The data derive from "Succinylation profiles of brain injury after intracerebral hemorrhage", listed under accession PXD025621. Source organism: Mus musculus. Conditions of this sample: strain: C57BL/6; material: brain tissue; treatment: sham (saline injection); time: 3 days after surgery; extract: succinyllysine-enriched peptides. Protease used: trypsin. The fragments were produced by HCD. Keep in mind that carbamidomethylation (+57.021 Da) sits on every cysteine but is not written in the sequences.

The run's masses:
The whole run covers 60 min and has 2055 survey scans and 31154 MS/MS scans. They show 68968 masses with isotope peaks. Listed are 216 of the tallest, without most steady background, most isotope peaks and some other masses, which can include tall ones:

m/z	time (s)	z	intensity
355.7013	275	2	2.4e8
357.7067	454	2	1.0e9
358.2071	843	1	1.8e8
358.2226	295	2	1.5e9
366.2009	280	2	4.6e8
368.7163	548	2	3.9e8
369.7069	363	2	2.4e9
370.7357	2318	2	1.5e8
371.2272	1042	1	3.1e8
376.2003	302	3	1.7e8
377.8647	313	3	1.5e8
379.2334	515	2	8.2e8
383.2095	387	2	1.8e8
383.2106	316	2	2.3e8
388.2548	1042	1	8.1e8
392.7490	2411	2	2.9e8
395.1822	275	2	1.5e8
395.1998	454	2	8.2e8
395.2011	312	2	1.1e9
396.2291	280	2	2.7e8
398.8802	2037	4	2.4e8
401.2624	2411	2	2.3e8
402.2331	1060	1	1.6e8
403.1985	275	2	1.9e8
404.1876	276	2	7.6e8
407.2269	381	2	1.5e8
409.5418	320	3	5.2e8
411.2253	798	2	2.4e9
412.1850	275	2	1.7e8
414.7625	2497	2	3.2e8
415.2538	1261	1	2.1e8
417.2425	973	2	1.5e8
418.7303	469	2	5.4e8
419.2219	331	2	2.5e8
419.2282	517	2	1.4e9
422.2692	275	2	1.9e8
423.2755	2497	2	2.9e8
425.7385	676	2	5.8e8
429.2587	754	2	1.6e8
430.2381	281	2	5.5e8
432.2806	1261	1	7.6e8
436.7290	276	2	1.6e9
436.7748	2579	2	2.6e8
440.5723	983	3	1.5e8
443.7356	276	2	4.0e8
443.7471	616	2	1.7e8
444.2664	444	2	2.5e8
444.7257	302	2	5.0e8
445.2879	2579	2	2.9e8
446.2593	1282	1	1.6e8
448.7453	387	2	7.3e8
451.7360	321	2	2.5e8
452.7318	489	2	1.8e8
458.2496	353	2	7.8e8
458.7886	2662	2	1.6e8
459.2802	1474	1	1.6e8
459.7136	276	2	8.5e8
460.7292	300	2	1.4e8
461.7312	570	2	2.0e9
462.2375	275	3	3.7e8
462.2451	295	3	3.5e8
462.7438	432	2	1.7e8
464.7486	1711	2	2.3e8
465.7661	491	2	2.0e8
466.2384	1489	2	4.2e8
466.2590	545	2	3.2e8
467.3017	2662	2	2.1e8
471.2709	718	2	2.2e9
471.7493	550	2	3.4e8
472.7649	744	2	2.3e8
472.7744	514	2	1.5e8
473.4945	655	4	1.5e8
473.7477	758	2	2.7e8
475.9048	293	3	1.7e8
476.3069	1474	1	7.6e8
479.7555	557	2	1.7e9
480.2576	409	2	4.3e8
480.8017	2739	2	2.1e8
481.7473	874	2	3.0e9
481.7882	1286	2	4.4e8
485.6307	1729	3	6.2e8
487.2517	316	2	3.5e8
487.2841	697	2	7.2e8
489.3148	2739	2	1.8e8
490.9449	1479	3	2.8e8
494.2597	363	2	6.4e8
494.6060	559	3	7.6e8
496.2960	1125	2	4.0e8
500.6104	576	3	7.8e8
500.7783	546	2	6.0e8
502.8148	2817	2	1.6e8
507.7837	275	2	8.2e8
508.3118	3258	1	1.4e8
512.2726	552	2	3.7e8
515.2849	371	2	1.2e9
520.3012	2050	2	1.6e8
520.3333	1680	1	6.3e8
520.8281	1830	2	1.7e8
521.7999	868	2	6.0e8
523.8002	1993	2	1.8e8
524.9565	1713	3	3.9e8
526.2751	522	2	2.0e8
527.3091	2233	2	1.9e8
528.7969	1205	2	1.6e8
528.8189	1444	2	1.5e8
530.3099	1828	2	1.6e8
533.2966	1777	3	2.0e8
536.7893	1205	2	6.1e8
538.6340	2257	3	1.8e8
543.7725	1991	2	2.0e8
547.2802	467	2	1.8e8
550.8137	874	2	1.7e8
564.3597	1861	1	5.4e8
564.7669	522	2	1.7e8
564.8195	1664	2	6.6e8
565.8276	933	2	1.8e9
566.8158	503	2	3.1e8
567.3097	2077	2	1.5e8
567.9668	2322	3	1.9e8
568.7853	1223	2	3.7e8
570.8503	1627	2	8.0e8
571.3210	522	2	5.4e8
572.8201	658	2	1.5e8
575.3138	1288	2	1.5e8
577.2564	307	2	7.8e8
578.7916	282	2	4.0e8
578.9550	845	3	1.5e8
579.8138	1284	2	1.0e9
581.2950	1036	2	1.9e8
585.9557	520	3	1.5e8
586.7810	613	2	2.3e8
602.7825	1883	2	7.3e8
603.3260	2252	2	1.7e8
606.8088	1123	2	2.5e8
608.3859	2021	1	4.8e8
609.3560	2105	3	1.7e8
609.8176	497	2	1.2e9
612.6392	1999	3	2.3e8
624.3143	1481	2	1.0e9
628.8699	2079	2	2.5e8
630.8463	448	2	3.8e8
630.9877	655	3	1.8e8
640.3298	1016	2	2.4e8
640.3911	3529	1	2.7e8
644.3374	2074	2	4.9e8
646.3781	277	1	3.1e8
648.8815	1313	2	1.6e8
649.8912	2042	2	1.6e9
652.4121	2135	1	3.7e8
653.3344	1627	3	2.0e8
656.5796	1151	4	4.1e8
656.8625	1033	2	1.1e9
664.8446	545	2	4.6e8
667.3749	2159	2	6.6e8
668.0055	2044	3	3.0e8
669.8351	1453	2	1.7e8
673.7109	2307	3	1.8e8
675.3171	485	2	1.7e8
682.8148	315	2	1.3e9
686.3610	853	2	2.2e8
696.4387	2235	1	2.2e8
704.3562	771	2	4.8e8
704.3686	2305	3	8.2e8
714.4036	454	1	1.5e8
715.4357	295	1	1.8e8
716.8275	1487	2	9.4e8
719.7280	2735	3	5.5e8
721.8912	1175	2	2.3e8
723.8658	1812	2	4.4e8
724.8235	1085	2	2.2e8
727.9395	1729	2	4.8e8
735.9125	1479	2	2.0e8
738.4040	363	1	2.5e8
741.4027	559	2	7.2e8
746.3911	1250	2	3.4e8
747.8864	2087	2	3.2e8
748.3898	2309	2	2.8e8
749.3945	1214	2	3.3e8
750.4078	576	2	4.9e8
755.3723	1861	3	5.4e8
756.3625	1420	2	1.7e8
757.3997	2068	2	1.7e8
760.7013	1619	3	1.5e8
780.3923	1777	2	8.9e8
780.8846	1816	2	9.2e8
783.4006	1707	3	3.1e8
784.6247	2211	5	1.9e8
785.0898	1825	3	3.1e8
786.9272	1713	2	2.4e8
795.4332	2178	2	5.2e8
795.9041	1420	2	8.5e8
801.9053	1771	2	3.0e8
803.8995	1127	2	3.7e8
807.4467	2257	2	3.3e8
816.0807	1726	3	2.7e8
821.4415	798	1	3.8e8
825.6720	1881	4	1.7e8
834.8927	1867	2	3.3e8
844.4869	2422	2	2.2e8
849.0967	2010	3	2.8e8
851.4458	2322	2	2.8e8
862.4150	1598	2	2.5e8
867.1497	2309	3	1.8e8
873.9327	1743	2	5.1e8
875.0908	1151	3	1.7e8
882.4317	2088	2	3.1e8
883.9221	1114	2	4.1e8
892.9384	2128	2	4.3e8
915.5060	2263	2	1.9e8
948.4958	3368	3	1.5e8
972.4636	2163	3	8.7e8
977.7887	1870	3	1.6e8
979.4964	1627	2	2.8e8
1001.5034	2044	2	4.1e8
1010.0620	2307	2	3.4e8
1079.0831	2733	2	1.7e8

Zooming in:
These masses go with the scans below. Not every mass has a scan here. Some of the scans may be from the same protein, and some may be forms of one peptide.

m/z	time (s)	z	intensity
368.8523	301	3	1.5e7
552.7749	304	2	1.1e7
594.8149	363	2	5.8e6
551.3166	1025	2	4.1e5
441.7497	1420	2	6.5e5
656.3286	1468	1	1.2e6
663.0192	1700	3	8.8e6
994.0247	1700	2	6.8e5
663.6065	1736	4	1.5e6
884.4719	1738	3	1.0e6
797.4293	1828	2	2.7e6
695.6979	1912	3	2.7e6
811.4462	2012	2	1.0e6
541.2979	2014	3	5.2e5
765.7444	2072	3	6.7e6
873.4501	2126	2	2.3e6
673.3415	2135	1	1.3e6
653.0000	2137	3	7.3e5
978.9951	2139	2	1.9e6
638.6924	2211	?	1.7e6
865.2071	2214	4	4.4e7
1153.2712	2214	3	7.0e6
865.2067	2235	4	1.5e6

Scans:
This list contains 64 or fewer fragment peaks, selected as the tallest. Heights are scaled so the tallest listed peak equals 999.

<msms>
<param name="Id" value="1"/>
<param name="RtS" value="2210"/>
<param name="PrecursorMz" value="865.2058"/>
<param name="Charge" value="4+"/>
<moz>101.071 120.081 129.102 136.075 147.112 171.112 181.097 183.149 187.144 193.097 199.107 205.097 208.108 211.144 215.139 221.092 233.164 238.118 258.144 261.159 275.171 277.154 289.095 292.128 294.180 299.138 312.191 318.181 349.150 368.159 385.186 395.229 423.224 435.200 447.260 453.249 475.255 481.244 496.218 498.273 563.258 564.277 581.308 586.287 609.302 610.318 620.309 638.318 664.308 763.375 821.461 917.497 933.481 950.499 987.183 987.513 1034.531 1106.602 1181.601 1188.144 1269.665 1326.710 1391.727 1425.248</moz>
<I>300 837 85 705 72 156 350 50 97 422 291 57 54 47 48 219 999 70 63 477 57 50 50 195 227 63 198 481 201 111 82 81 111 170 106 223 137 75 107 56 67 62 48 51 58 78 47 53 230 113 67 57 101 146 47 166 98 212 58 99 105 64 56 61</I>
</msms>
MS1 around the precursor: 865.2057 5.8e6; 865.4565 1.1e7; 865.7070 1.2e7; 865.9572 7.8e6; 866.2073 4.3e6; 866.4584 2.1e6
Best match: LFGYQPTIYYPK(+100.02)RPNKPLFTGLVTQCQK, probability 80% / LFGYQPTIYYPKRPNK(+100.02)PLFTGLVTQCQK, probability 20%
The doubt is over which residue is modified.
From: NAD(P)H-hydrate epimerase (Naxe, Q8K4Z3)
Explained peaks for the first candidate:
m/z 147.112: y1
m/z 275.171: y2
m/z 435.200: y3
m/z 563.258: y4
m/z 664.308: y5
m/z 763.375: y6
m/z 933.481: y8
m/z 1034.531: y9
m/z 1181.601: y10
m/z 1391.727: y12
m/z 1106.602: y18++
m/z 1188.144: y19++
m/z 1269.665: y20++
m/z 1425.248: y23++
m/z 950.499: y23+++
m/z 261.159: b2
m/z 318.181: b3
m/z 481.244: b4
m/z 609.302: b5
m/z 129.102: y1-H2O
m/z 258.144: y2-NH3
m/z 233.164: a2
m/z 453.249: a4
m/z 581.308: a5
m/z 171.112: GL internal
m/z 181.097: PT-H2O internal
m/z 183.149: PL-CO internal
m/z 187.144: TI-CO internal
m/z 193.097: GY-CO internal
m/z 199.107: PT internal
m/z 205.097: FG internal
m/z 211.144: PL internal
m/z 215.139: TI internal
m/z 221.092: GY internal
m/z 277.154: IY internal
m/z 289.095: QC internal
m/z 292.128: YQ internal
m/z 294.180: PTI-H2O internal
m/z 312.191: PTI internal
m/z 349.150: GYQ internal
m/z 368.159: FGY internal
m/z 475.255: PTIY internal
m/z 496.218: FGYQ internal
m/z 638.318: PTIYY internal
m/z 821.461: PK(+100.02)RPNK internal
m/z 101.071: immonium Q
m/z 120.081: immonium F
m/z 136.075: immonium Y

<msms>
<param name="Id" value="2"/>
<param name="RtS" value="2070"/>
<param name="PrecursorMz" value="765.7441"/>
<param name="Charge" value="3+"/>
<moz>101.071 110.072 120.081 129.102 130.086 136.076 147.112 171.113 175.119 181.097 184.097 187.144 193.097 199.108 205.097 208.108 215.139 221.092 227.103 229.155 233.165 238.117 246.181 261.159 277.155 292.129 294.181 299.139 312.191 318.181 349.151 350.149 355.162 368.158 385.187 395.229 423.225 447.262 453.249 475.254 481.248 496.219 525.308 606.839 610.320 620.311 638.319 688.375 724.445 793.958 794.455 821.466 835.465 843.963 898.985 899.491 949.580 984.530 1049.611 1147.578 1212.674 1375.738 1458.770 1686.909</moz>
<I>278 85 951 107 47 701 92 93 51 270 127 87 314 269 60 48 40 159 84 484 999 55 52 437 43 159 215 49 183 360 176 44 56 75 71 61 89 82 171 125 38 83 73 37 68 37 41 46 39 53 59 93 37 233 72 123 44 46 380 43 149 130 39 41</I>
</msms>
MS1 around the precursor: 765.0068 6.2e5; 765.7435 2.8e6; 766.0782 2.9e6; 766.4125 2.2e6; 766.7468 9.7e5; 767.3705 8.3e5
Best match: LFGYQPTIYYPK(+100.02)RPNKPL, probability 75% / LFGYQPTIYYPKRPNK(+100.02)PL, probability 15%
The doubt is over which residue is modified.
From: NAD(P)H-hydrate epimerase (Naxe, Q8K4Z3)
Explained peaks for the first candidate:
m/z 229.155: y2
m/z 724.445: y6
m/z 1049.611: y8
m/z 525.308: y8++
m/z 1212.674: y9
m/z 606.839: y9++
m/z 1375.738: y10
m/z 688.375: y10++
m/z 1686.909: y13
m/z 843.963: y13++
m/z 261.159: b2
m/z 318.181: b3
m/z 481.248: b4
m/z 898.985: y14-H2O++
m/z 233.165: a2
m/z 453.249: a4
m/z 171.113: PT-CO internal
m/z 181.097: PT-H2O internal
m/z 187.144: TI-CO internal
m/z 193.097: GY-CO internal
m/z 199.108: PT internal
m/z 205.097: FG internal
m/z 215.139: TI internal
m/z 221.092: GY internal
m/z 277.155: IY internal
m/z 292.129: YQ internal
m/z 294.181: PTI-H2O internal
m/z 312.191: PTI internal
m/z 349.151: GYQ internal
m/z 368.158: FGY internal
m/z 475.254: PTIY internal
m/z 496.219: FGYQ internal
m/z 638.319: PTIYY internal
m/z 821.466: PK(+100.02)RPNK internal
m/z 101.071: immonium Q
m/z 120.081: immonium F
m/z 136.076: immonium Y
m/z 899.491: y14-H2O++ isotope

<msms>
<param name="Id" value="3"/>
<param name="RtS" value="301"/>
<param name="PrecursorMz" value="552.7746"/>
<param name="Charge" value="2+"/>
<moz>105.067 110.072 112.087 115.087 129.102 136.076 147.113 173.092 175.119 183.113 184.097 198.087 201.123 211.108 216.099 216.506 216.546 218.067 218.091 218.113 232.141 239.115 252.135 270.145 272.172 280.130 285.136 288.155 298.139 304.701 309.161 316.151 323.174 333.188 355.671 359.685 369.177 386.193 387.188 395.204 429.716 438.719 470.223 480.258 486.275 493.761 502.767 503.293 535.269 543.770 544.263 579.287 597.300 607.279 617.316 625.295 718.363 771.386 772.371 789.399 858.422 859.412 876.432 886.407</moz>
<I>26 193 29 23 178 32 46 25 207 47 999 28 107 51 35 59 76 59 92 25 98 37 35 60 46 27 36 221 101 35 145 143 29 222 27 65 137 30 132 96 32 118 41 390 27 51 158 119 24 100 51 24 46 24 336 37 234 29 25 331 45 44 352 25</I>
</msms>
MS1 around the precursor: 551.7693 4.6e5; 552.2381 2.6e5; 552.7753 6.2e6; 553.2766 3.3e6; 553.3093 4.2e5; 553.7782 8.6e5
Best match: K(+100.02)SATHFTGR, probability 99%
From: NAD(P)H-hydrate epimerase (Naxe, Q8K4Z3)
Explained peaks:
m/z 175.119: y1
m/z 232.141: y2
m/z 333.188: y3
m/z 480.258: y4
m/z 617.316: y5
m/z 309.161: y5++
m/z 718.363: y6
m/z 359.685: y6++
m/z 789.399: y7
m/z 395.204: y7++
m/z 876.432: y8
m/z 438.719: y8++
m/z 316.151: b2
m/z 387.188: b3
m/z 625.295: b5
m/z 771.386: y7-H2O
m/z 858.422: y8-H2O
m/z 859.412: y8-NH3
m/z 429.716: y8-H2O++
m/z 298.139: b2-H2O
m/z 369.177: b3-H2O
m/z 470.223: b4-H2O
m/z 607.279: b5-H2O
m/z 201.123: a1
m/z 288.155: a2
m/z 597.300: a5
m/z 543.770: precursor-H2O++
m/z 544.263: precursor-NH3++
m/z 173.092: AT internal
m/z 239.115: TH internal
m/z 285.136: HF internal
m/z 110.072: immonium H
m/z 112.087: immonium R-NH3

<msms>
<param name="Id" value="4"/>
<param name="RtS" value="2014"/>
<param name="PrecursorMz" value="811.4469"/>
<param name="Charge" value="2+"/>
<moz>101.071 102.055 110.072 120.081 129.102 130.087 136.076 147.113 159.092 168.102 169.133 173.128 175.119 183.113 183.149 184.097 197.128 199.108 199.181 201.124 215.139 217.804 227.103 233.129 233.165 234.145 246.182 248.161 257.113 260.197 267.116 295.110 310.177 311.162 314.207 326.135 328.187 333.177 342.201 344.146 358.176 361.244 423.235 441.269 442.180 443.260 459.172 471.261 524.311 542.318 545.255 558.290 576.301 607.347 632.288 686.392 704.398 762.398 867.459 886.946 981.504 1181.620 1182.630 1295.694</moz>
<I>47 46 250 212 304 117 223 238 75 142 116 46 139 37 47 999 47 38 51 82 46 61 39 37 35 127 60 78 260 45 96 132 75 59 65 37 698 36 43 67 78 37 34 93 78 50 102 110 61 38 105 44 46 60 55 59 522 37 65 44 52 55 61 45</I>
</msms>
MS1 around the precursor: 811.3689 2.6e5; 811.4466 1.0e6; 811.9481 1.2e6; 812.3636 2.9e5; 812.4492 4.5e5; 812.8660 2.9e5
Best match: VK(+100.02)ITVNYPPYISK, probability 99%
From: Opioid binding protein/cell adhesion molecule-like (Opcml, G5E8G3)
Explained peaks:
m/z 147.113: y1
m/z 234.145: y2
m/z 607.347: y5
m/z 704.398: y6
m/z 867.459: y7
m/z 981.504: y8
m/z 1181.620: y10
m/z 328.187: b2
m/z 441.269: b3
m/z 542.318: b4
m/z 129.102: y1-H2O
m/z 130.087: y1-NH3
m/z 686.392: y6-H2O
m/z 310.177: b2-H2O
m/z 311.162: b2-NH3
m/z 524.311: b4-H2O
m/z 314.207: ITV internal
m/z 358.176: YPP internal
m/z 471.261: PPYI internal
m/z 558.290: PPYIS internal
m/z 136.076: immonium Y
m/z 1182.630: y10 isotope

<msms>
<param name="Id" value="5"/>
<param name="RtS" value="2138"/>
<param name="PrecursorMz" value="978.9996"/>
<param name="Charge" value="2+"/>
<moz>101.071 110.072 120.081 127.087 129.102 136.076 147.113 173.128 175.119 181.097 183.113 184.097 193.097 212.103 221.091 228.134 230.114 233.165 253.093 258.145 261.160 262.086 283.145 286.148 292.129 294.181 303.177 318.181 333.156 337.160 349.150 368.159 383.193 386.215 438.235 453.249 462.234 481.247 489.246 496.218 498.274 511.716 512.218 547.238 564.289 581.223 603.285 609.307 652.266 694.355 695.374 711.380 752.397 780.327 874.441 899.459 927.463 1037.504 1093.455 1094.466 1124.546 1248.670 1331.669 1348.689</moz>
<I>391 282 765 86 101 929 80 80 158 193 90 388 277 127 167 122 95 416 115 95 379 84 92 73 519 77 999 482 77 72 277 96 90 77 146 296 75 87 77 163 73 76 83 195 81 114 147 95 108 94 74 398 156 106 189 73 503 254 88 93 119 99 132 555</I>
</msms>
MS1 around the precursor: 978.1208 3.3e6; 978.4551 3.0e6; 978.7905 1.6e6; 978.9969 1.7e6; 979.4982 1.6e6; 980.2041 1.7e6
Best match: LFGYQPTIYYPK(+100.02)RPN, probability 90%
From: NAD(P)H-hydrate epimerase (Naxe, Q8K4Z3)
Explained peaks:
m/z 230.114: y2
m/z 386.215: y3
m/z 711.380: y5
m/z 874.441: y6
m/z 1037.504: y7
m/z 1348.689: y10
m/z 261.160: b2
m/z 318.181: b3
m/z 481.247: b4
m/z 609.307: b5
m/z 212.103: y2-H2O
m/z 694.355: y5-NH3
m/z 1331.669: y10-NH3
m/z 233.165: a2
m/z 453.249: a4
m/z 349.150: GYQ internal
m/z 368.159: FGY internal
m/z 496.218: FGYQ internal
m/z 101.071: immonium Q
m/z 120.081: immonium F
m/z 136.076: immonium Y

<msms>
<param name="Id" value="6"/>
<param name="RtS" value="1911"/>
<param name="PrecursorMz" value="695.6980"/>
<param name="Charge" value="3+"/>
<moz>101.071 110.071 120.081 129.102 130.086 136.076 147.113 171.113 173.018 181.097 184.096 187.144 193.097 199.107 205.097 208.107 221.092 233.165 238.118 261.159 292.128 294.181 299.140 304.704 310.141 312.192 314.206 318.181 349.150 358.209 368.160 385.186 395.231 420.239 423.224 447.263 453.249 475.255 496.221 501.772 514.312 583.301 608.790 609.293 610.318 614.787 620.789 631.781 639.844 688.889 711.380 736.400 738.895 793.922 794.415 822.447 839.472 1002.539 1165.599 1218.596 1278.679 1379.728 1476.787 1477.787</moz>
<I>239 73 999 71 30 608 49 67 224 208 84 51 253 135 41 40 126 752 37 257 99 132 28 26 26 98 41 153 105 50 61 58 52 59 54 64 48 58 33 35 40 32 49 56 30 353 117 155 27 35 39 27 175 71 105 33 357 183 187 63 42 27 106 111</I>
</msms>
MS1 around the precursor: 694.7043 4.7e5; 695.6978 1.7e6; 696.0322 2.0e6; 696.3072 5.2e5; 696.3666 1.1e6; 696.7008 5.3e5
Against scan 5, this peptide measures about 128.09 Da heavier. Recurring here: that scan's b2 and b3. Shifted by that mass: that scan's y2 to 358.209 (y3 here), y3 to 514.312 (y4 here), y5 to 839.472 (y6 here), y6 to 1002.539 (y7 here), y7 to 1165.599 (y8 here).
Best match: LFGYQPTIYYPK(+100.02)RPNK, probability 90%
From: NAD(P)H-hydrate epimerase (Naxe, Q8K4Z3)
Explained peaks:
m/z 147.113: y1
m/z 358.209: y3
m/z 514.312: y4
m/z 839.472: y6
m/z 420.239: y6++
m/z 1002.539: y7
m/z 501.772: y7++
m/z 1165.599: y8
m/z 583.301: y8++
m/z 1278.679: y9
m/z 639.844: y9++
m/z 1379.728: y10
m/z 1476.787: y11
m/z 738.895: y11++
m/z 261.159: b2
m/z 318.181: b3
m/z 129.102: y1-H2O
m/z 130.086: y1-NH3
m/z 822.447: y6-NH3
m/z 793.922: y12-H2O++
m/z 794.415: y12-NH3++
m/z 233.165: a2
m/z 171.113: PT-CO internal
m/z 181.097: PT-H2O internal
m/z 193.097: GY-CO internal
m/z 199.107: PT internal
m/z 205.097: FG internal
m/z 221.092: GY internal
m/z 292.128: YQ internal
m/z 294.181: PTI-H2O internal
m/z 312.192: PTI internal
m/z 349.150: GYQ internal
m/z 368.160: FGY internal
m/z 475.255: PTIY internal
m/z 496.221: FGYQ internal
m/z 101.071: immonium Q
m/z 120.081: immonium F
m/z 136.076: immonium Y
m/z 1477.787: y11 isotope

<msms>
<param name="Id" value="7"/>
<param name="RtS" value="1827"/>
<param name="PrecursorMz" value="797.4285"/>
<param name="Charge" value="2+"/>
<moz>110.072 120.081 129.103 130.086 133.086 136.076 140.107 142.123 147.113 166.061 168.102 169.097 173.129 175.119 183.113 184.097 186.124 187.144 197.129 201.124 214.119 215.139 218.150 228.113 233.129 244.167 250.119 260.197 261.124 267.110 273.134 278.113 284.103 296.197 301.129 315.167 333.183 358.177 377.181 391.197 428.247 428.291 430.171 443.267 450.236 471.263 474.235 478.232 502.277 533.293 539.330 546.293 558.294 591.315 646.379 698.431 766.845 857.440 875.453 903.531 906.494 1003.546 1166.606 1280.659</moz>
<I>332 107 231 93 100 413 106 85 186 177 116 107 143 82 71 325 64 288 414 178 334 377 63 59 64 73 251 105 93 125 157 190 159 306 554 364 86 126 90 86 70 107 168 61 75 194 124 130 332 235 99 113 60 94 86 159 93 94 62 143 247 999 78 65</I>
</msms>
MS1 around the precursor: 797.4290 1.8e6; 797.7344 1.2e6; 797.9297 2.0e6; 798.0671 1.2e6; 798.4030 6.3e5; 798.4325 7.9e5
Best match: ITVNYPPYISK(+100.02)AK, probability 99%
From: Opioid binding protein/cell adhesion molecule-like (Opcml, G5E8G3)
Explained peaks:
m/z 147.113: y1
m/z 218.150: y2
m/z 533.293: y4
m/z 646.379: y5
m/z 906.494: y7
m/z 1003.546: y8
m/z 502.277: y8++
m/z 1166.606: y9
m/z 1280.659: y10
m/z 215.139: b2
m/z 428.247: b4
m/z 591.315: b5
m/z 129.103: y1-H2O
m/z 130.086: y1-NH3
m/z 201.124: y2-NH3
m/z 197.129: b2-H2O
m/z 296.197: b3-H2O
m/z 187.144: a2
m/z 186.124: VN-CO internal
m/z 214.119: VN internal
m/z 233.129: YP-CO internal
m/z 250.119: NY-CO internal
m/z 261.124: YP internal
m/z 278.113: NY internal
m/z 315.167: TVN internal
m/z 358.177: YPP internal
m/z 377.181: VNY internal
m/z 471.263: PPYI internal
m/z 474.235: VNYP internal
m/z 478.232: TVNY internal
m/z 558.294: PPYIS internal
m/z 136.076: immonium Y

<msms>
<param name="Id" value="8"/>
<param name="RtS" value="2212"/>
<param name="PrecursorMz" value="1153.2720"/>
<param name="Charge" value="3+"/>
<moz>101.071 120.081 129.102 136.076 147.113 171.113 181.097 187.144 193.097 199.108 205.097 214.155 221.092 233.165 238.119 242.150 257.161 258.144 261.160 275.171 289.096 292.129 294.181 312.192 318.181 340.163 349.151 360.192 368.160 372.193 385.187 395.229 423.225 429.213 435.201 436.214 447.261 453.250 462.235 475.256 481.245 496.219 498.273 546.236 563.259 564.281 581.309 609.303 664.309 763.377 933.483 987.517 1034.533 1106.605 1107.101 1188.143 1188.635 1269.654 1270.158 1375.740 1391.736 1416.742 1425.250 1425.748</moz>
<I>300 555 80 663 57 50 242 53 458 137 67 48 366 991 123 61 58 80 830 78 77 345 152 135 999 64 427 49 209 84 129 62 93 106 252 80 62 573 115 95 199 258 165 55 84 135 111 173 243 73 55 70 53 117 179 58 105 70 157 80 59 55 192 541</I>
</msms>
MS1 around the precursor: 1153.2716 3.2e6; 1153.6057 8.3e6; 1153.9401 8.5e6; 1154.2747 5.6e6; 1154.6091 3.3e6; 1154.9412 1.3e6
Relative to scan 6, this peptide measures about 1372.72 Da heavier. Recurring here: scan 6's b2, b3 and y1. Moved by the same mass, divided by the ion's charge: that scan's y6++ to 1106.605 (y18++ here), y8++ to 1269.654 (y20++ here), y11++ to 1425.250 (y23++ here).
Best match: LFGYQPTIYYPK(+100.02)RPNKPLFTGLVTQCQK, probability 80% / LFGYQPTIYYPKRPNK(+100.02)PLFTGLVTQCQK, probability 20%
The doubt is over which residue is modified.
From: NAD(P)H-hydrate epimerase (Naxe, Q8K4Z3)
Explained peaks for the first candidate:
m/z 147.113: y1
m/z 275.171: y2
m/z 435.201: y3
m/z 563.259: y4
m/z 664.309: y5
m/z 763.377: y6
m/z 933.483: y8
m/z 1034.533: y9
m/z 1391.736: y12
m/z 1106.605: y18++
m/z 1269.654: y20++
m/z 1425.250: y23++
m/z 261.160: b2
m/z 318.181: b3
m/z 481.245: b4
m/z 609.303: b5
m/z 129.102: y1-H2O
m/z 257.161: y2-H2O
m/z 258.144: y2-NH3
m/z 546.236: y4-NH3
m/z 1416.742: y23-NH3++
m/z 233.165: a2
m/z 453.250: a4
m/z 581.309: a5
m/z 171.113: GL internal
m/z 181.097: PT-H2O internal
m/z 193.097: GY-CO internal
m/z 199.108: PT internal
m/z 205.097: FG internal
m/z 221.092: GY internal
m/z 289.096: QC internal
m/z 292.129: YQ internal
m/z 294.181: PTI-H2O internal
m/z 312.192: PTI internal
m/z 349.151: GYQ internal
m/z 368.160: FGY internal
m/z 475.256: PTIY internal
m/z 496.219: FGYQ internal
m/z 101.071: immonium Q
m/z 120.081: immonium F
m/z 136.076: immonium Y
m/z 1107.101: y18++ isotope
m/z 1270.158: y20++ isotope
m/z 1425.748: y23++ isotope

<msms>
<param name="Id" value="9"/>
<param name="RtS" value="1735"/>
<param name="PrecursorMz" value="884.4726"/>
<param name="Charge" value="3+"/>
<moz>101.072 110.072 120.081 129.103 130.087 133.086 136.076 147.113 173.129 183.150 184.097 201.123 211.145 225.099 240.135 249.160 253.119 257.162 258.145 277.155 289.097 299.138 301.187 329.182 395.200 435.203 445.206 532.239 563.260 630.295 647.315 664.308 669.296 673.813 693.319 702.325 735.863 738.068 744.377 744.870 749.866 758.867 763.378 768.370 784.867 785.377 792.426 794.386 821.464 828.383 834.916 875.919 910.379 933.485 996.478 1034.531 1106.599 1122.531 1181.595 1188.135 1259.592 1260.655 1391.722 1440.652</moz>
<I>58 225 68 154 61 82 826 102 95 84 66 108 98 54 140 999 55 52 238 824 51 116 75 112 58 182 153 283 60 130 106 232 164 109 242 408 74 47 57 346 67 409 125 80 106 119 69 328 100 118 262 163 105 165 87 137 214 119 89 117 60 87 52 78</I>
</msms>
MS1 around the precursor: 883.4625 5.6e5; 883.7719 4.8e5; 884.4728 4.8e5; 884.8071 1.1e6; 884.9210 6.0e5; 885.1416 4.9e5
Best match: IYYPKRPNK(+100.02)PLFTGLVTQCQK, probability 80% / IYYPK(+100.02)RPNKPLFTGLVTQCQK, probability 10%
The doubt is over which residue is modified.
From: NAD(P)H-hydrate epimerase (Naxe, Q8K4Z3)
Explained peaks for the first candidate:
m/z 147.113: y1
m/z 435.203: y3
m/z 563.260: y4
m/z 664.308: y5
m/z 763.378: y6
m/z 933.485: y8
m/z 1034.531: y9
m/z 1181.595: y10
m/z 1391.722: y12
m/z 1106.599: y18++
m/z 738.068: y18+++
m/z 1188.135: y19++
m/z 792.426: y19+++
m/z 277.155: b2
m/z 821.464: b6
m/z 1260.655: b9
m/z 129.103: y1-H2O
m/z 130.087: y1-NH3
m/z 257.162: y2-H2O
m/z 258.145: y2-NH3
m/z 249.160: a2
m/z 173.129: VT-CO internal
m/z 183.150: PL-CO internal
m/z 201.123: VT internal
m/z 211.145: PL internal
m/z 289.097: QC internal
m/z 329.182: VTQ internal
m/z 101.072: immonium Q
m/z 120.081: immonium F
m/z 136.076: immonium Y

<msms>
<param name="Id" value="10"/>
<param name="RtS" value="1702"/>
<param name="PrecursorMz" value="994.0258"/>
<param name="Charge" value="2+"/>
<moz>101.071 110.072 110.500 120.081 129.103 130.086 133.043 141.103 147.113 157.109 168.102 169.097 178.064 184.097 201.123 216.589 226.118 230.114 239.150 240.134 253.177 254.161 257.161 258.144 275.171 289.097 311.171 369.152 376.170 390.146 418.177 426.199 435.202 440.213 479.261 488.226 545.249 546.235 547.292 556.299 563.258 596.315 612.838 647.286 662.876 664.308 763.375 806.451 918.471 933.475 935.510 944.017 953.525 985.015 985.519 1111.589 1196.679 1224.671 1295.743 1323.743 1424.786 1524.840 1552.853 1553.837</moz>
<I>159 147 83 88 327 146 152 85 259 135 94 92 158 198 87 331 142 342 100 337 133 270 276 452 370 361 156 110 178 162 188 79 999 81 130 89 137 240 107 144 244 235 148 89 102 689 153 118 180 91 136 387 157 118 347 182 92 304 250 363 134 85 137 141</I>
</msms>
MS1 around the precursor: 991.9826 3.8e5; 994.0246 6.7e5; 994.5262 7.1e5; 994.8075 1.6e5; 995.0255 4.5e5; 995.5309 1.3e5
Best match: RPNK(+100.02)PLFTGLVTQCQK, probability 99%
From: NAD(P)H-hydrate epimerase (Naxe, Q8K4Z3)
Explained peaks:
m/z 147.113: y1
m/z 275.171: y2
m/z 435.202: y3
m/z 563.258: y4
m/z 664.308: y5
m/z 763.375: y6
m/z 933.475: y8
m/z 254.161: b2
m/z 596.315: b4
m/z 806.451: b6
m/z 953.525: b7
m/z 1111.589: b9
m/z 556.299: b9++
m/z 1224.671: b10
m/z 612.838: b10++
m/z 1323.743: b11
m/z 1424.786: b12
m/z 1552.853: b13
m/z 129.103: y1-H2O
m/z 130.086: y1-NH3
m/z 257.161: y2-H2O
m/z 258.144: y2-NH3
m/z 418.177: y3-NH3
m/z 545.249: y4-H2O
m/z 546.235: y4-NH3
m/z 647.286: y5-NH3
m/z 935.510: b7-H2O
m/z 547.292: b9-H2O++
m/z 1196.679: a10
m/z 1295.743: a11
m/z 985.015: precursor-H2O++
m/z 985.519: precursor-NH3++
m/z 201.123: VT internal
m/z 230.114: TQ internal
m/z 289.097: QC internal
m/z 390.146: TQC internal
m/z 440.213: PNK(+100.02) internal
m/z 101.071: immonium Q
m/z 120.081: immonium F
m/z 133.043: immonium C(cam)

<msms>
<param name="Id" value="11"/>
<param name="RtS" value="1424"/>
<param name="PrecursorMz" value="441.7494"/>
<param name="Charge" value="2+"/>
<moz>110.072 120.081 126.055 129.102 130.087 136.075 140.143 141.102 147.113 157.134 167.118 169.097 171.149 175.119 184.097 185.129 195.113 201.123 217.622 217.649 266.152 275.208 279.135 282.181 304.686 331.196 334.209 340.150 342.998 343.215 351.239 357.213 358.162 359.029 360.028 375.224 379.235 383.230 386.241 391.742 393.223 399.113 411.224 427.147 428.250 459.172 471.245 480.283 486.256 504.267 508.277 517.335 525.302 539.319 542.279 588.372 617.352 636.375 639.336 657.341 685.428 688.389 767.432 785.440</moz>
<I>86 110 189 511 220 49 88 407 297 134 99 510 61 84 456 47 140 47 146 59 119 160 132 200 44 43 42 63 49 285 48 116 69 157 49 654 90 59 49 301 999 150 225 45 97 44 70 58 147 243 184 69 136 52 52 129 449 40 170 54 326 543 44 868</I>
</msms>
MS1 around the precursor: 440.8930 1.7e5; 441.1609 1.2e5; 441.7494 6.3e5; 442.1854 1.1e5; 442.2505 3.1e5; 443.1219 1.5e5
Best match: PPALEK(+100.02)K, probability 90%
From: NAD(P)H-hydrate epimerase (Naxe, Q8K4Z3)
Explained peaks:
m/z 147.113: y1
m/z 375.224: y2
m/z 504.267: y3
m/z 617.352: y4
m/z 688.389: y5
m/z 785.440: y6
m/z 393.223: y6++
m/z 195.113: b2
m/z 266.152: b3
m/z 379.235: b4
m/z 508.277: b5
m/z 129.102: y1-H2O
m/z 130.087: y1-NH3
m/z 357.213: y2-H2O
m/z 486.256: y3-H2O
m/z 767.432: y6-H2O
m/z 167.118: a2
m/z 351.239: a4
m/z 480.283: a5
m/z 141.102: PA-CO internal
m/z 157.134: AL-CO internal
m/z 169.097: PA internal
m/z 185.129: AL internal
m/z 282.181: PAL internal
m/z 340.150: EK(+100.02)-H2O internal
m/z 358.162: EK(+100.02) internal
m/z 411.224: PALE internal
m/z 471.245: LEK(+100.02) internal
m/z 542.279: ALEK(+100.02) internal
m/z 639.336: PALEK(+100.02) internal

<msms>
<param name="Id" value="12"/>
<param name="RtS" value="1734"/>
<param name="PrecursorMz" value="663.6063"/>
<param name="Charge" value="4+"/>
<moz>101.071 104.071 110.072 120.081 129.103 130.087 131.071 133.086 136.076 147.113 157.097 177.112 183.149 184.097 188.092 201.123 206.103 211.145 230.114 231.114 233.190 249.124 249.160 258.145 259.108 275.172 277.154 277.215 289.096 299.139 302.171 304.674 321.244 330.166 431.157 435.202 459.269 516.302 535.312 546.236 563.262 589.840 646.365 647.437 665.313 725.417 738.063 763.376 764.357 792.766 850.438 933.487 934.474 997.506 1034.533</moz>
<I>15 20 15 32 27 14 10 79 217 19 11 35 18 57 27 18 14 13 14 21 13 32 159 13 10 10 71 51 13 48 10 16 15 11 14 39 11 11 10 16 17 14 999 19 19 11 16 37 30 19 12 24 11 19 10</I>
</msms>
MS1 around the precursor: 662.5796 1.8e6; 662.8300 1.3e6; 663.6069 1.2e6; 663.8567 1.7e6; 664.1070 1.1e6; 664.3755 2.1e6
Best match: IYYPK(+100.02)RPNKPLFTGLVTQCQK, probability 20% / IYYPKRPNK(+100.02)PLFTGLVTQCQK, probability 20%
The doubt is over which residue is modified.
From: NAD(P)H-hydrate epimerase (Naxe, Q8K4Z3), if the peptide is right
Explained peaks for the first candidate:
m/z 147.113: y1
m/z 275.172: y2
m/z 435.202: y3
m/z 563.262: y4
m/z 763.376: y6
m/z 933.487: y8
m/z 1034.533: y9
m/z 738.063: y18+++
m/z 277.154: b2
m/z 129.103: y1-H2O
m/z 130.087: y1-NH3
m/z 258.145: y2-NH3
m/z 546.236: y4-NH3
m/z 249.160: a2
m/z 101.071: immonium Q
m/z 120.081: immonium F
m/z 136.076: immonium Y

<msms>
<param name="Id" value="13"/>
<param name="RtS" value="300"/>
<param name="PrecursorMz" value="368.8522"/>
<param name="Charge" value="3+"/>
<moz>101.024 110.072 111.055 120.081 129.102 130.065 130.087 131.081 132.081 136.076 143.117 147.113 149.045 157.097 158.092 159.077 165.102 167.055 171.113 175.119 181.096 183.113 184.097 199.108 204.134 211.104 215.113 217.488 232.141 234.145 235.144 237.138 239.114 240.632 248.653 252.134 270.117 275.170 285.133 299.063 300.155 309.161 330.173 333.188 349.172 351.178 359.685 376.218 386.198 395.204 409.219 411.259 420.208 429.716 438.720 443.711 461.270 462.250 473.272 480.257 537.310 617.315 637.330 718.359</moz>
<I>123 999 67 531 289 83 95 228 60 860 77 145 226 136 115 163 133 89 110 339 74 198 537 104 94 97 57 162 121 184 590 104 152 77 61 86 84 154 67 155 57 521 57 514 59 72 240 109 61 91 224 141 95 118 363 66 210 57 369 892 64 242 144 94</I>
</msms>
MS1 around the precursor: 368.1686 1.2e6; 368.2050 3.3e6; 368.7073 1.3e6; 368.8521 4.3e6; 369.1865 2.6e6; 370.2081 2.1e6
The same neutral mass as scan 3, in a different charge state and at about the same time. The peaks in common include scan 3's y3, y4, y5, y5++, y6, y6++, y7++ and y8++.
Best match: K(+100.02)SATHFTGR, probability 99%
From: NAD(P)H-hydrate epimerase (Naxe, Q8K4Z3)
Explained peaks:
m/z 175.119: y1
m/z 232.141: y2
m/z 333.188: y3
m/z 480.257: y4
m/z 240.632: y4++
m/z 617.315: y5
m/z 309.161: y5++
m/z 718.359: y6
m/z 359.685: y6++
m/z 395.204: y7++
m/z 438.720: y8++
m/z 158.092: y1-NH3
m/z 215.113: y2-NH3
m/z 462.250: y4-H2O
m/z 300.155: y5-H2O++
m/z 386.198: y7-H2O++
m/z 429.716: y8-H2O++
m/z 131.081: SA-CO internal
m/z 159.077: SA internal
m/z 239.114: TH internal
m/z 285.133: HF internal
m/z 110.072: immonium H
m/z 120.081: immonium F

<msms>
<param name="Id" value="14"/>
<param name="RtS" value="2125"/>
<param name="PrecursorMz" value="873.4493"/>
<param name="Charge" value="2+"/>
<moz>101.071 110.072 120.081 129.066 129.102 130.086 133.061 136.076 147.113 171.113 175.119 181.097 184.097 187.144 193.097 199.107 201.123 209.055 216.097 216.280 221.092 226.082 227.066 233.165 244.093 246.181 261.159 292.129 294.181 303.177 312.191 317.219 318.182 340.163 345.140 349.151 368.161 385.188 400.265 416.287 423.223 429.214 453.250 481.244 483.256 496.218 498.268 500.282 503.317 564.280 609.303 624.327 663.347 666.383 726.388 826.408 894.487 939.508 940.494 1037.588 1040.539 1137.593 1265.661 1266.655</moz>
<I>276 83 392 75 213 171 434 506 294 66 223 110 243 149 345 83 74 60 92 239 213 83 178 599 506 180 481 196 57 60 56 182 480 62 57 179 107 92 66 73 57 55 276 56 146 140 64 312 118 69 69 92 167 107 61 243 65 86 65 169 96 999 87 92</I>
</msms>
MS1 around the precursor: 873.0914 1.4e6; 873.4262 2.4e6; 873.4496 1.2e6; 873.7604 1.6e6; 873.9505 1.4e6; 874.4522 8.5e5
Compared with scan 5, this peptide measures about 211.10 Da lighter. The peaks in common include scan 5's b2, b3, b4 and b5. Moved by the same mass: that scan's y3 to 175.119 (y1 here), y5 to 500.282 (y3 here), y6 to 663.347 (y4 here), y7 to 826.408 (y5 here), y10 to 1137.593 (y8 here).
Best match: LFGYQPTIYYPK(+100.02)R, probability 90%
From: NAD(P)H-hydrate epimerase (Naxe, Q8K4Z3)
Explained peaks:
m/z 175.119: y1
m/z 500.282: y3
m/z 663.347: y4
m/z 826.408: y5
m/z 1040.539: y7
m/z 1137.593: y8
m/z 1265.661: y9
m/z 261.159: b2
m/z 318.182: b3
m/z 481.244: b4
m/z 609.303: b5
m/z 483.256: y3-NH3
m/z 624.327: y9-H2O++
m/z 233.165: a2
m/z 453.250: a4
m/z 171.113: PT-CO internal
m/z 181.097: PT-H2O internal
m/z 193.097: GY-CO internal
m/z 199.107: PT internal
m/z 221.092: GY internal
m/z 292.129: YQ internal
m/z 294.181: PTI-H2O internal
m/z 312.191: PTI internal
m/z 349.151: GYQ internal
m/z 368.161: FGY internal
m/z 496.218: FGYQ internal
m/z 101.071: immonium Q
m/z 120.081: immonium F
m/z 136.076: immonium Y
m/z 1266.655: y9 isotope

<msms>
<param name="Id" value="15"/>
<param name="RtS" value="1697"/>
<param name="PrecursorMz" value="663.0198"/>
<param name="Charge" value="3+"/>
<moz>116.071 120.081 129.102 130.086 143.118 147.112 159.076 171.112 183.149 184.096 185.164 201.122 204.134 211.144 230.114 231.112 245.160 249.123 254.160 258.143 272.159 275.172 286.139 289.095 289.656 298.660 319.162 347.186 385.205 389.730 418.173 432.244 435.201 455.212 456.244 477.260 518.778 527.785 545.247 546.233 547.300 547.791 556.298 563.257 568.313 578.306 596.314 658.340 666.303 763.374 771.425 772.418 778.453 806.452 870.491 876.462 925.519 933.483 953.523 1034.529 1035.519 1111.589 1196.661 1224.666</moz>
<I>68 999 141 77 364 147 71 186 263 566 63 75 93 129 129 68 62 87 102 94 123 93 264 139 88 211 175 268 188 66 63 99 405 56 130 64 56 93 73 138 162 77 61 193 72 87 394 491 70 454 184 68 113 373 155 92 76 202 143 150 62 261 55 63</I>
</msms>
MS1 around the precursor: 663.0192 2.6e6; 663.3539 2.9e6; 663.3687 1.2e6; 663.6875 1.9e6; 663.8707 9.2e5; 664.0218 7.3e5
The same neutral mass as scan 10, at another charge and at about the same time. Shared peaks include scan 10's b9++, b10, y1, y2, y3, y4, y6 and y8.
Best match: RPNK(+100.02)PLFTGLVTQCQK, probability 99%
From: NAD(P)H-hydrate epimerase (Naxe, Q8K4Z3)
Explained peaks:
m/z 147.112: y1
m/z 275.172: y2
m/z 435.201: y3
m/z 563.257: y4
m/z 763.374: y6
m/z 876.462: y7
m/z 933.483: y8
m/z 1034.529: y9
m/z 254.160: b2
m/z 596.314: b4
m/z 298.660: b4++
m/z 347.186: b5++
m/z 806.452: b6
m/z 953.523: b7
m/z 477.260: b7++
m/z 527.785: b8++
m/z 1111.589: b9
m/z 556.298: b9++
m/z 1224.666: b10
m/z 129.102: y1-H2O
m/z 130.086: y1-NH3
m/z 258.143: y2-NH3
m/z 418.173: y3-NH3
m/z 545.247: y4-H2O
m/z 546.233: y4-NH3
m/z 578.306: b4-H2O
m/z 289.656: b4-H2O++
m/z 518.778: b8-H2O++
m/z 547.300: b9-H2O++
m/z 547.791: b9-NH3++
m/z 778.453: a6
m/z 925.519: a7
m/z 143.118: GL-CO internal
m/z 159.076: TG internal
m/z 171.112: GL internal
m/z 183.149: PL-CO internal
m/z 201.122: VT internal
m/z 211.144: PL internal
m/z 230.114: TQ internal
m/z 231.112: FT-H2O internal
m/z 249.123: FT internal
m/z 272.159: TGL internal
m/z 289.095: QC internal
m/z 120.081: immonium F

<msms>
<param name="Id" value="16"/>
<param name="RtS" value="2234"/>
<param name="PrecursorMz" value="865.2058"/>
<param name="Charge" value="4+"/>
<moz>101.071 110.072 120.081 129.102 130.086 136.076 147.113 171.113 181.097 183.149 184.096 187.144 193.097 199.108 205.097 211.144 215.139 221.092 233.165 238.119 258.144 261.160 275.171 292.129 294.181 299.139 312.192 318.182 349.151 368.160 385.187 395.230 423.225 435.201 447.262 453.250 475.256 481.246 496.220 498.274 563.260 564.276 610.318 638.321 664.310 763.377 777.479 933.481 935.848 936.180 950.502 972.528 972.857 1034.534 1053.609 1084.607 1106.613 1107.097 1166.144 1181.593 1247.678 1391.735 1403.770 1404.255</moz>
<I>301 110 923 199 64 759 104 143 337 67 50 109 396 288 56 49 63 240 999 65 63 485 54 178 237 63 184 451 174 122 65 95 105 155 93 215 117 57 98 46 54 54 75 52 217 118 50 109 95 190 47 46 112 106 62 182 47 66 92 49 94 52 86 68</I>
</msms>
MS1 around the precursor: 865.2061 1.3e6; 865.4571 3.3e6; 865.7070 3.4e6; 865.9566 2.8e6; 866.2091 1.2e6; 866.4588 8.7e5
Relative to scan 6, the neutral mass is about 1372.72 Da heavier. Shared peaks include that scan's b2, b3 and y1.
Best match: LFGYQPTIYYPK(+100.02)RPNKPLFTGLVTQCQK, probability 75% / LFGYQPTIYYPKRPNK(+100.02)PLFTGLVTQCQK, probability 25%
The doubt is over which residue is modified.
From: NAD(P)H-hydrate epimerase (Naxe, Q8K4Z3)
Explained peaks for the first candidate:
m/z 147.113: y1
m/z 275.171: y2
m/z 435.201: y3
m/z 563.260: y4
m/z 664.310: y5
m/z 763.377: y6
m/z 933.481: y8
m/z 1034.534: y9
m/z 1181.593: y10
m/z 1391.735: y12
m/z 950.502: y23+++
m/z 261.160: b2
m/z 318.182: b3
m/z 481.246: b4
m/z 129.102: y1-H2O
m/z 130.086: y1-NH3
m/z 258.144: y2-NH3
m/z 233.165: a2
m/z 453.250: a4
m/z 171.113: GL internal
m/z 181.097: PT-H2O internal
m/z 183.149: PL-CO internal
m/z 187.144: TI-CO internal
m/z 193.097: GY-CO internal
m/z 199.108: PT internal
m/z 205.097: FG internal
m/z 211.144: PL internal
m/z 215.139: TI internal
m/z 221.092: GY internal
m/z 292.129: YQ internal
m/z 294.181: PTI-H2O internal
m/z 312.192: PTI internal
m/z 349.151: GYQ internal
m/z 368.160: FGY internal
m/z 475.256: PTIY internal
m/z 496.220: FGYQ internal
m/z 638.321: PTIYY internal
m/z 101.071: immonium Q
m/z 120.081: immonium F
m/z 136.076: immonium Y

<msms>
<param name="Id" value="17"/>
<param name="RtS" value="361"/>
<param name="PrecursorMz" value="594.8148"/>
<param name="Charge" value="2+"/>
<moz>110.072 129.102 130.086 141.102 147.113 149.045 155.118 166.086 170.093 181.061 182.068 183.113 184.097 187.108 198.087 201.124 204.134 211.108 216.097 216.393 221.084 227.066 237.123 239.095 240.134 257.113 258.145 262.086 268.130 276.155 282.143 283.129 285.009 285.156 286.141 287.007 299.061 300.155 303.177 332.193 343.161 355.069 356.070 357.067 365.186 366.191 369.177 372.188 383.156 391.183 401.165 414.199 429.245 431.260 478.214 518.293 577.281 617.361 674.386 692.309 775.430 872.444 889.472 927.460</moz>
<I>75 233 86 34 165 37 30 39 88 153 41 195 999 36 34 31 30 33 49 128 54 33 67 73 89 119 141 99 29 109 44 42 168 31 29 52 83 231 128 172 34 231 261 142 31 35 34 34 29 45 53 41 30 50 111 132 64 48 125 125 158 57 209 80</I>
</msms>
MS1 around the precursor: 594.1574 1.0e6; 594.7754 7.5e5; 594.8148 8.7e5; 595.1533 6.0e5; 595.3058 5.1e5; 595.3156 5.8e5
Best match: AK(+100.02)NTGVSVGQK, probability 99%
From: Opioid binding protein/cell adhesion molecule-like (Opcml, G5E8G3)
Explained peaks:
m/z 147.113: y1
m/z 332.193: y3
m/z 431.260: y4
m/z 518.293: y5
m/z 617.361: y6
m/z 674.386: y7
m/z 775.430: y8
m/z 889.472: y9
m/z 300.155: b2
m/z 414.199: b3
m/z 129.102: y1-H2O
m/z 130.086: y1-NH3
m/z 258.145: y2-NH3
m/z 872.444: y9-NH3
m/z 282.143: b2-H2O
m/z 283.129: b2-NH3
m/z 285.156: VGQ internal
m/z 372.188: NTGV internal

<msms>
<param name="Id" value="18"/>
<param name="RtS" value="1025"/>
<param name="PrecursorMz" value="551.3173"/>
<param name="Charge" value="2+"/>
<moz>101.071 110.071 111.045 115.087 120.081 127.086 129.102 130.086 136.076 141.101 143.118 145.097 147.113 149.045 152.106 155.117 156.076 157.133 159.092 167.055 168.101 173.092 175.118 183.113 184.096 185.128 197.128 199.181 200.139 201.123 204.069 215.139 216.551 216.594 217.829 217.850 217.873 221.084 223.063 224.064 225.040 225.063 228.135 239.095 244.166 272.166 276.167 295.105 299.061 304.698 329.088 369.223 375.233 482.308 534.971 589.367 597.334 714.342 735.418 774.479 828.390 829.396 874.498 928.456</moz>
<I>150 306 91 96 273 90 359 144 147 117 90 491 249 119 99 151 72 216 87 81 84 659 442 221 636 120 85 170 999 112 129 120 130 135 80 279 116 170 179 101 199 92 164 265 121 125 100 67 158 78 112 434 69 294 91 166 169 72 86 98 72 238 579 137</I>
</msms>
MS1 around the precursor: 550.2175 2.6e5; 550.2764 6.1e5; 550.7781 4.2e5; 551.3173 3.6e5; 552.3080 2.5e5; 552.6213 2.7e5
Best match: NIGK(+100.02)TLVTR, probability 99%
From: Small ribosomal subunit protein eS1 (Rps3a, P97351)
Explained peaks:
m/z 175.118: y1
m/z 276.167: y2
m/z 375.233: y3
m/z 589.367: y5
m/z 874.498: y7
m/z 228.135: b2
m/z 200.139: a2

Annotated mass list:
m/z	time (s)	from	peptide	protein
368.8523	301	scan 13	K(+100.02)SATHFTGR	Naxe
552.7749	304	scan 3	K(+100.02)SATHFTGR	Naxe
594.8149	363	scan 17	AK(+100.02)NTGVSVGQK	Opcml
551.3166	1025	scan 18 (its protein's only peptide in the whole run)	NIGK(+100.02)TLVTR	Rps3a (rests on one peptide)
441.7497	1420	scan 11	PPALEK(+100.02)K	Naxe
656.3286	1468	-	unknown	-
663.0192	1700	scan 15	RPNK(+100.02)PLFTGLVTQCQK	Naxe
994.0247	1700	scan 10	RPNK(+100.02)PLFTGLVTQCQK	Naxe
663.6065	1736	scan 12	IYYPK(+100.02)RPNKPLFTGLVTQCQK (only a guess)	Naxe, if the peptide is right
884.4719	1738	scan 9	IYYPKRPNK(+100.02)PLFTGLVTQCQK (site uncertain)	Naxe
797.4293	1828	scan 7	ITVNYPPYISK(+100.02)AK	Opcml
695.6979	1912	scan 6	LFGYQPTIYYPK(+100.02)RPNK	Naxe
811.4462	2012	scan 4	VK(+100.02)ITVNYPPYISK	Opcml
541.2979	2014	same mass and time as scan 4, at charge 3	VK(+100.02)ITVNYPPYISK	Opcml
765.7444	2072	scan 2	LFGYQPTIYYPK(+100.02)RPNKPL (site uncertain)	Naxe
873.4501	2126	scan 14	LFGYQPTIYYPK(+100.02)R	Naxe
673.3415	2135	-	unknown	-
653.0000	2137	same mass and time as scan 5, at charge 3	LFGYQPTIYYPK(+100.02)RPN	Naxe
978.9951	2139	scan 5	LFGYQPTIYYPK(+100.02)RPN	Naxe
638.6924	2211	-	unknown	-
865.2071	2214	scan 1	LFGYQPTIYYPK(+100.02)RPNKPLFTGLVTQCQK (site uncertain)	Naxe
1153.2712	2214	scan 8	LFGYQPTIYYPK(+100.02)RPNKPLFTGLVTQCQK (site uncertain)	Naxe
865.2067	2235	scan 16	LFGYQPTIYYPK(+100.02)RPNKPLFTGLVTQCQK (site uncertain)	Naxe

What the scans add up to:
- Scans 1, 2, 3, 5, 6, 8, 9, 10, 11, 13, 14, 15 and 16: 9 peptides of NAD(P)H-hydrate epimerase (Naxe, Q8K4Z3). These scans cover residues 127-154, 240-248 and 258-264 of its 282 residues. Scan 12 may belong here too.
- Scans 4, 7 and 17: 3 peptides of Opioid binding protein/cell adhesion molecule-like (Opcml, G5E8G3). These scans cover residues 216-239 of its 345 residues.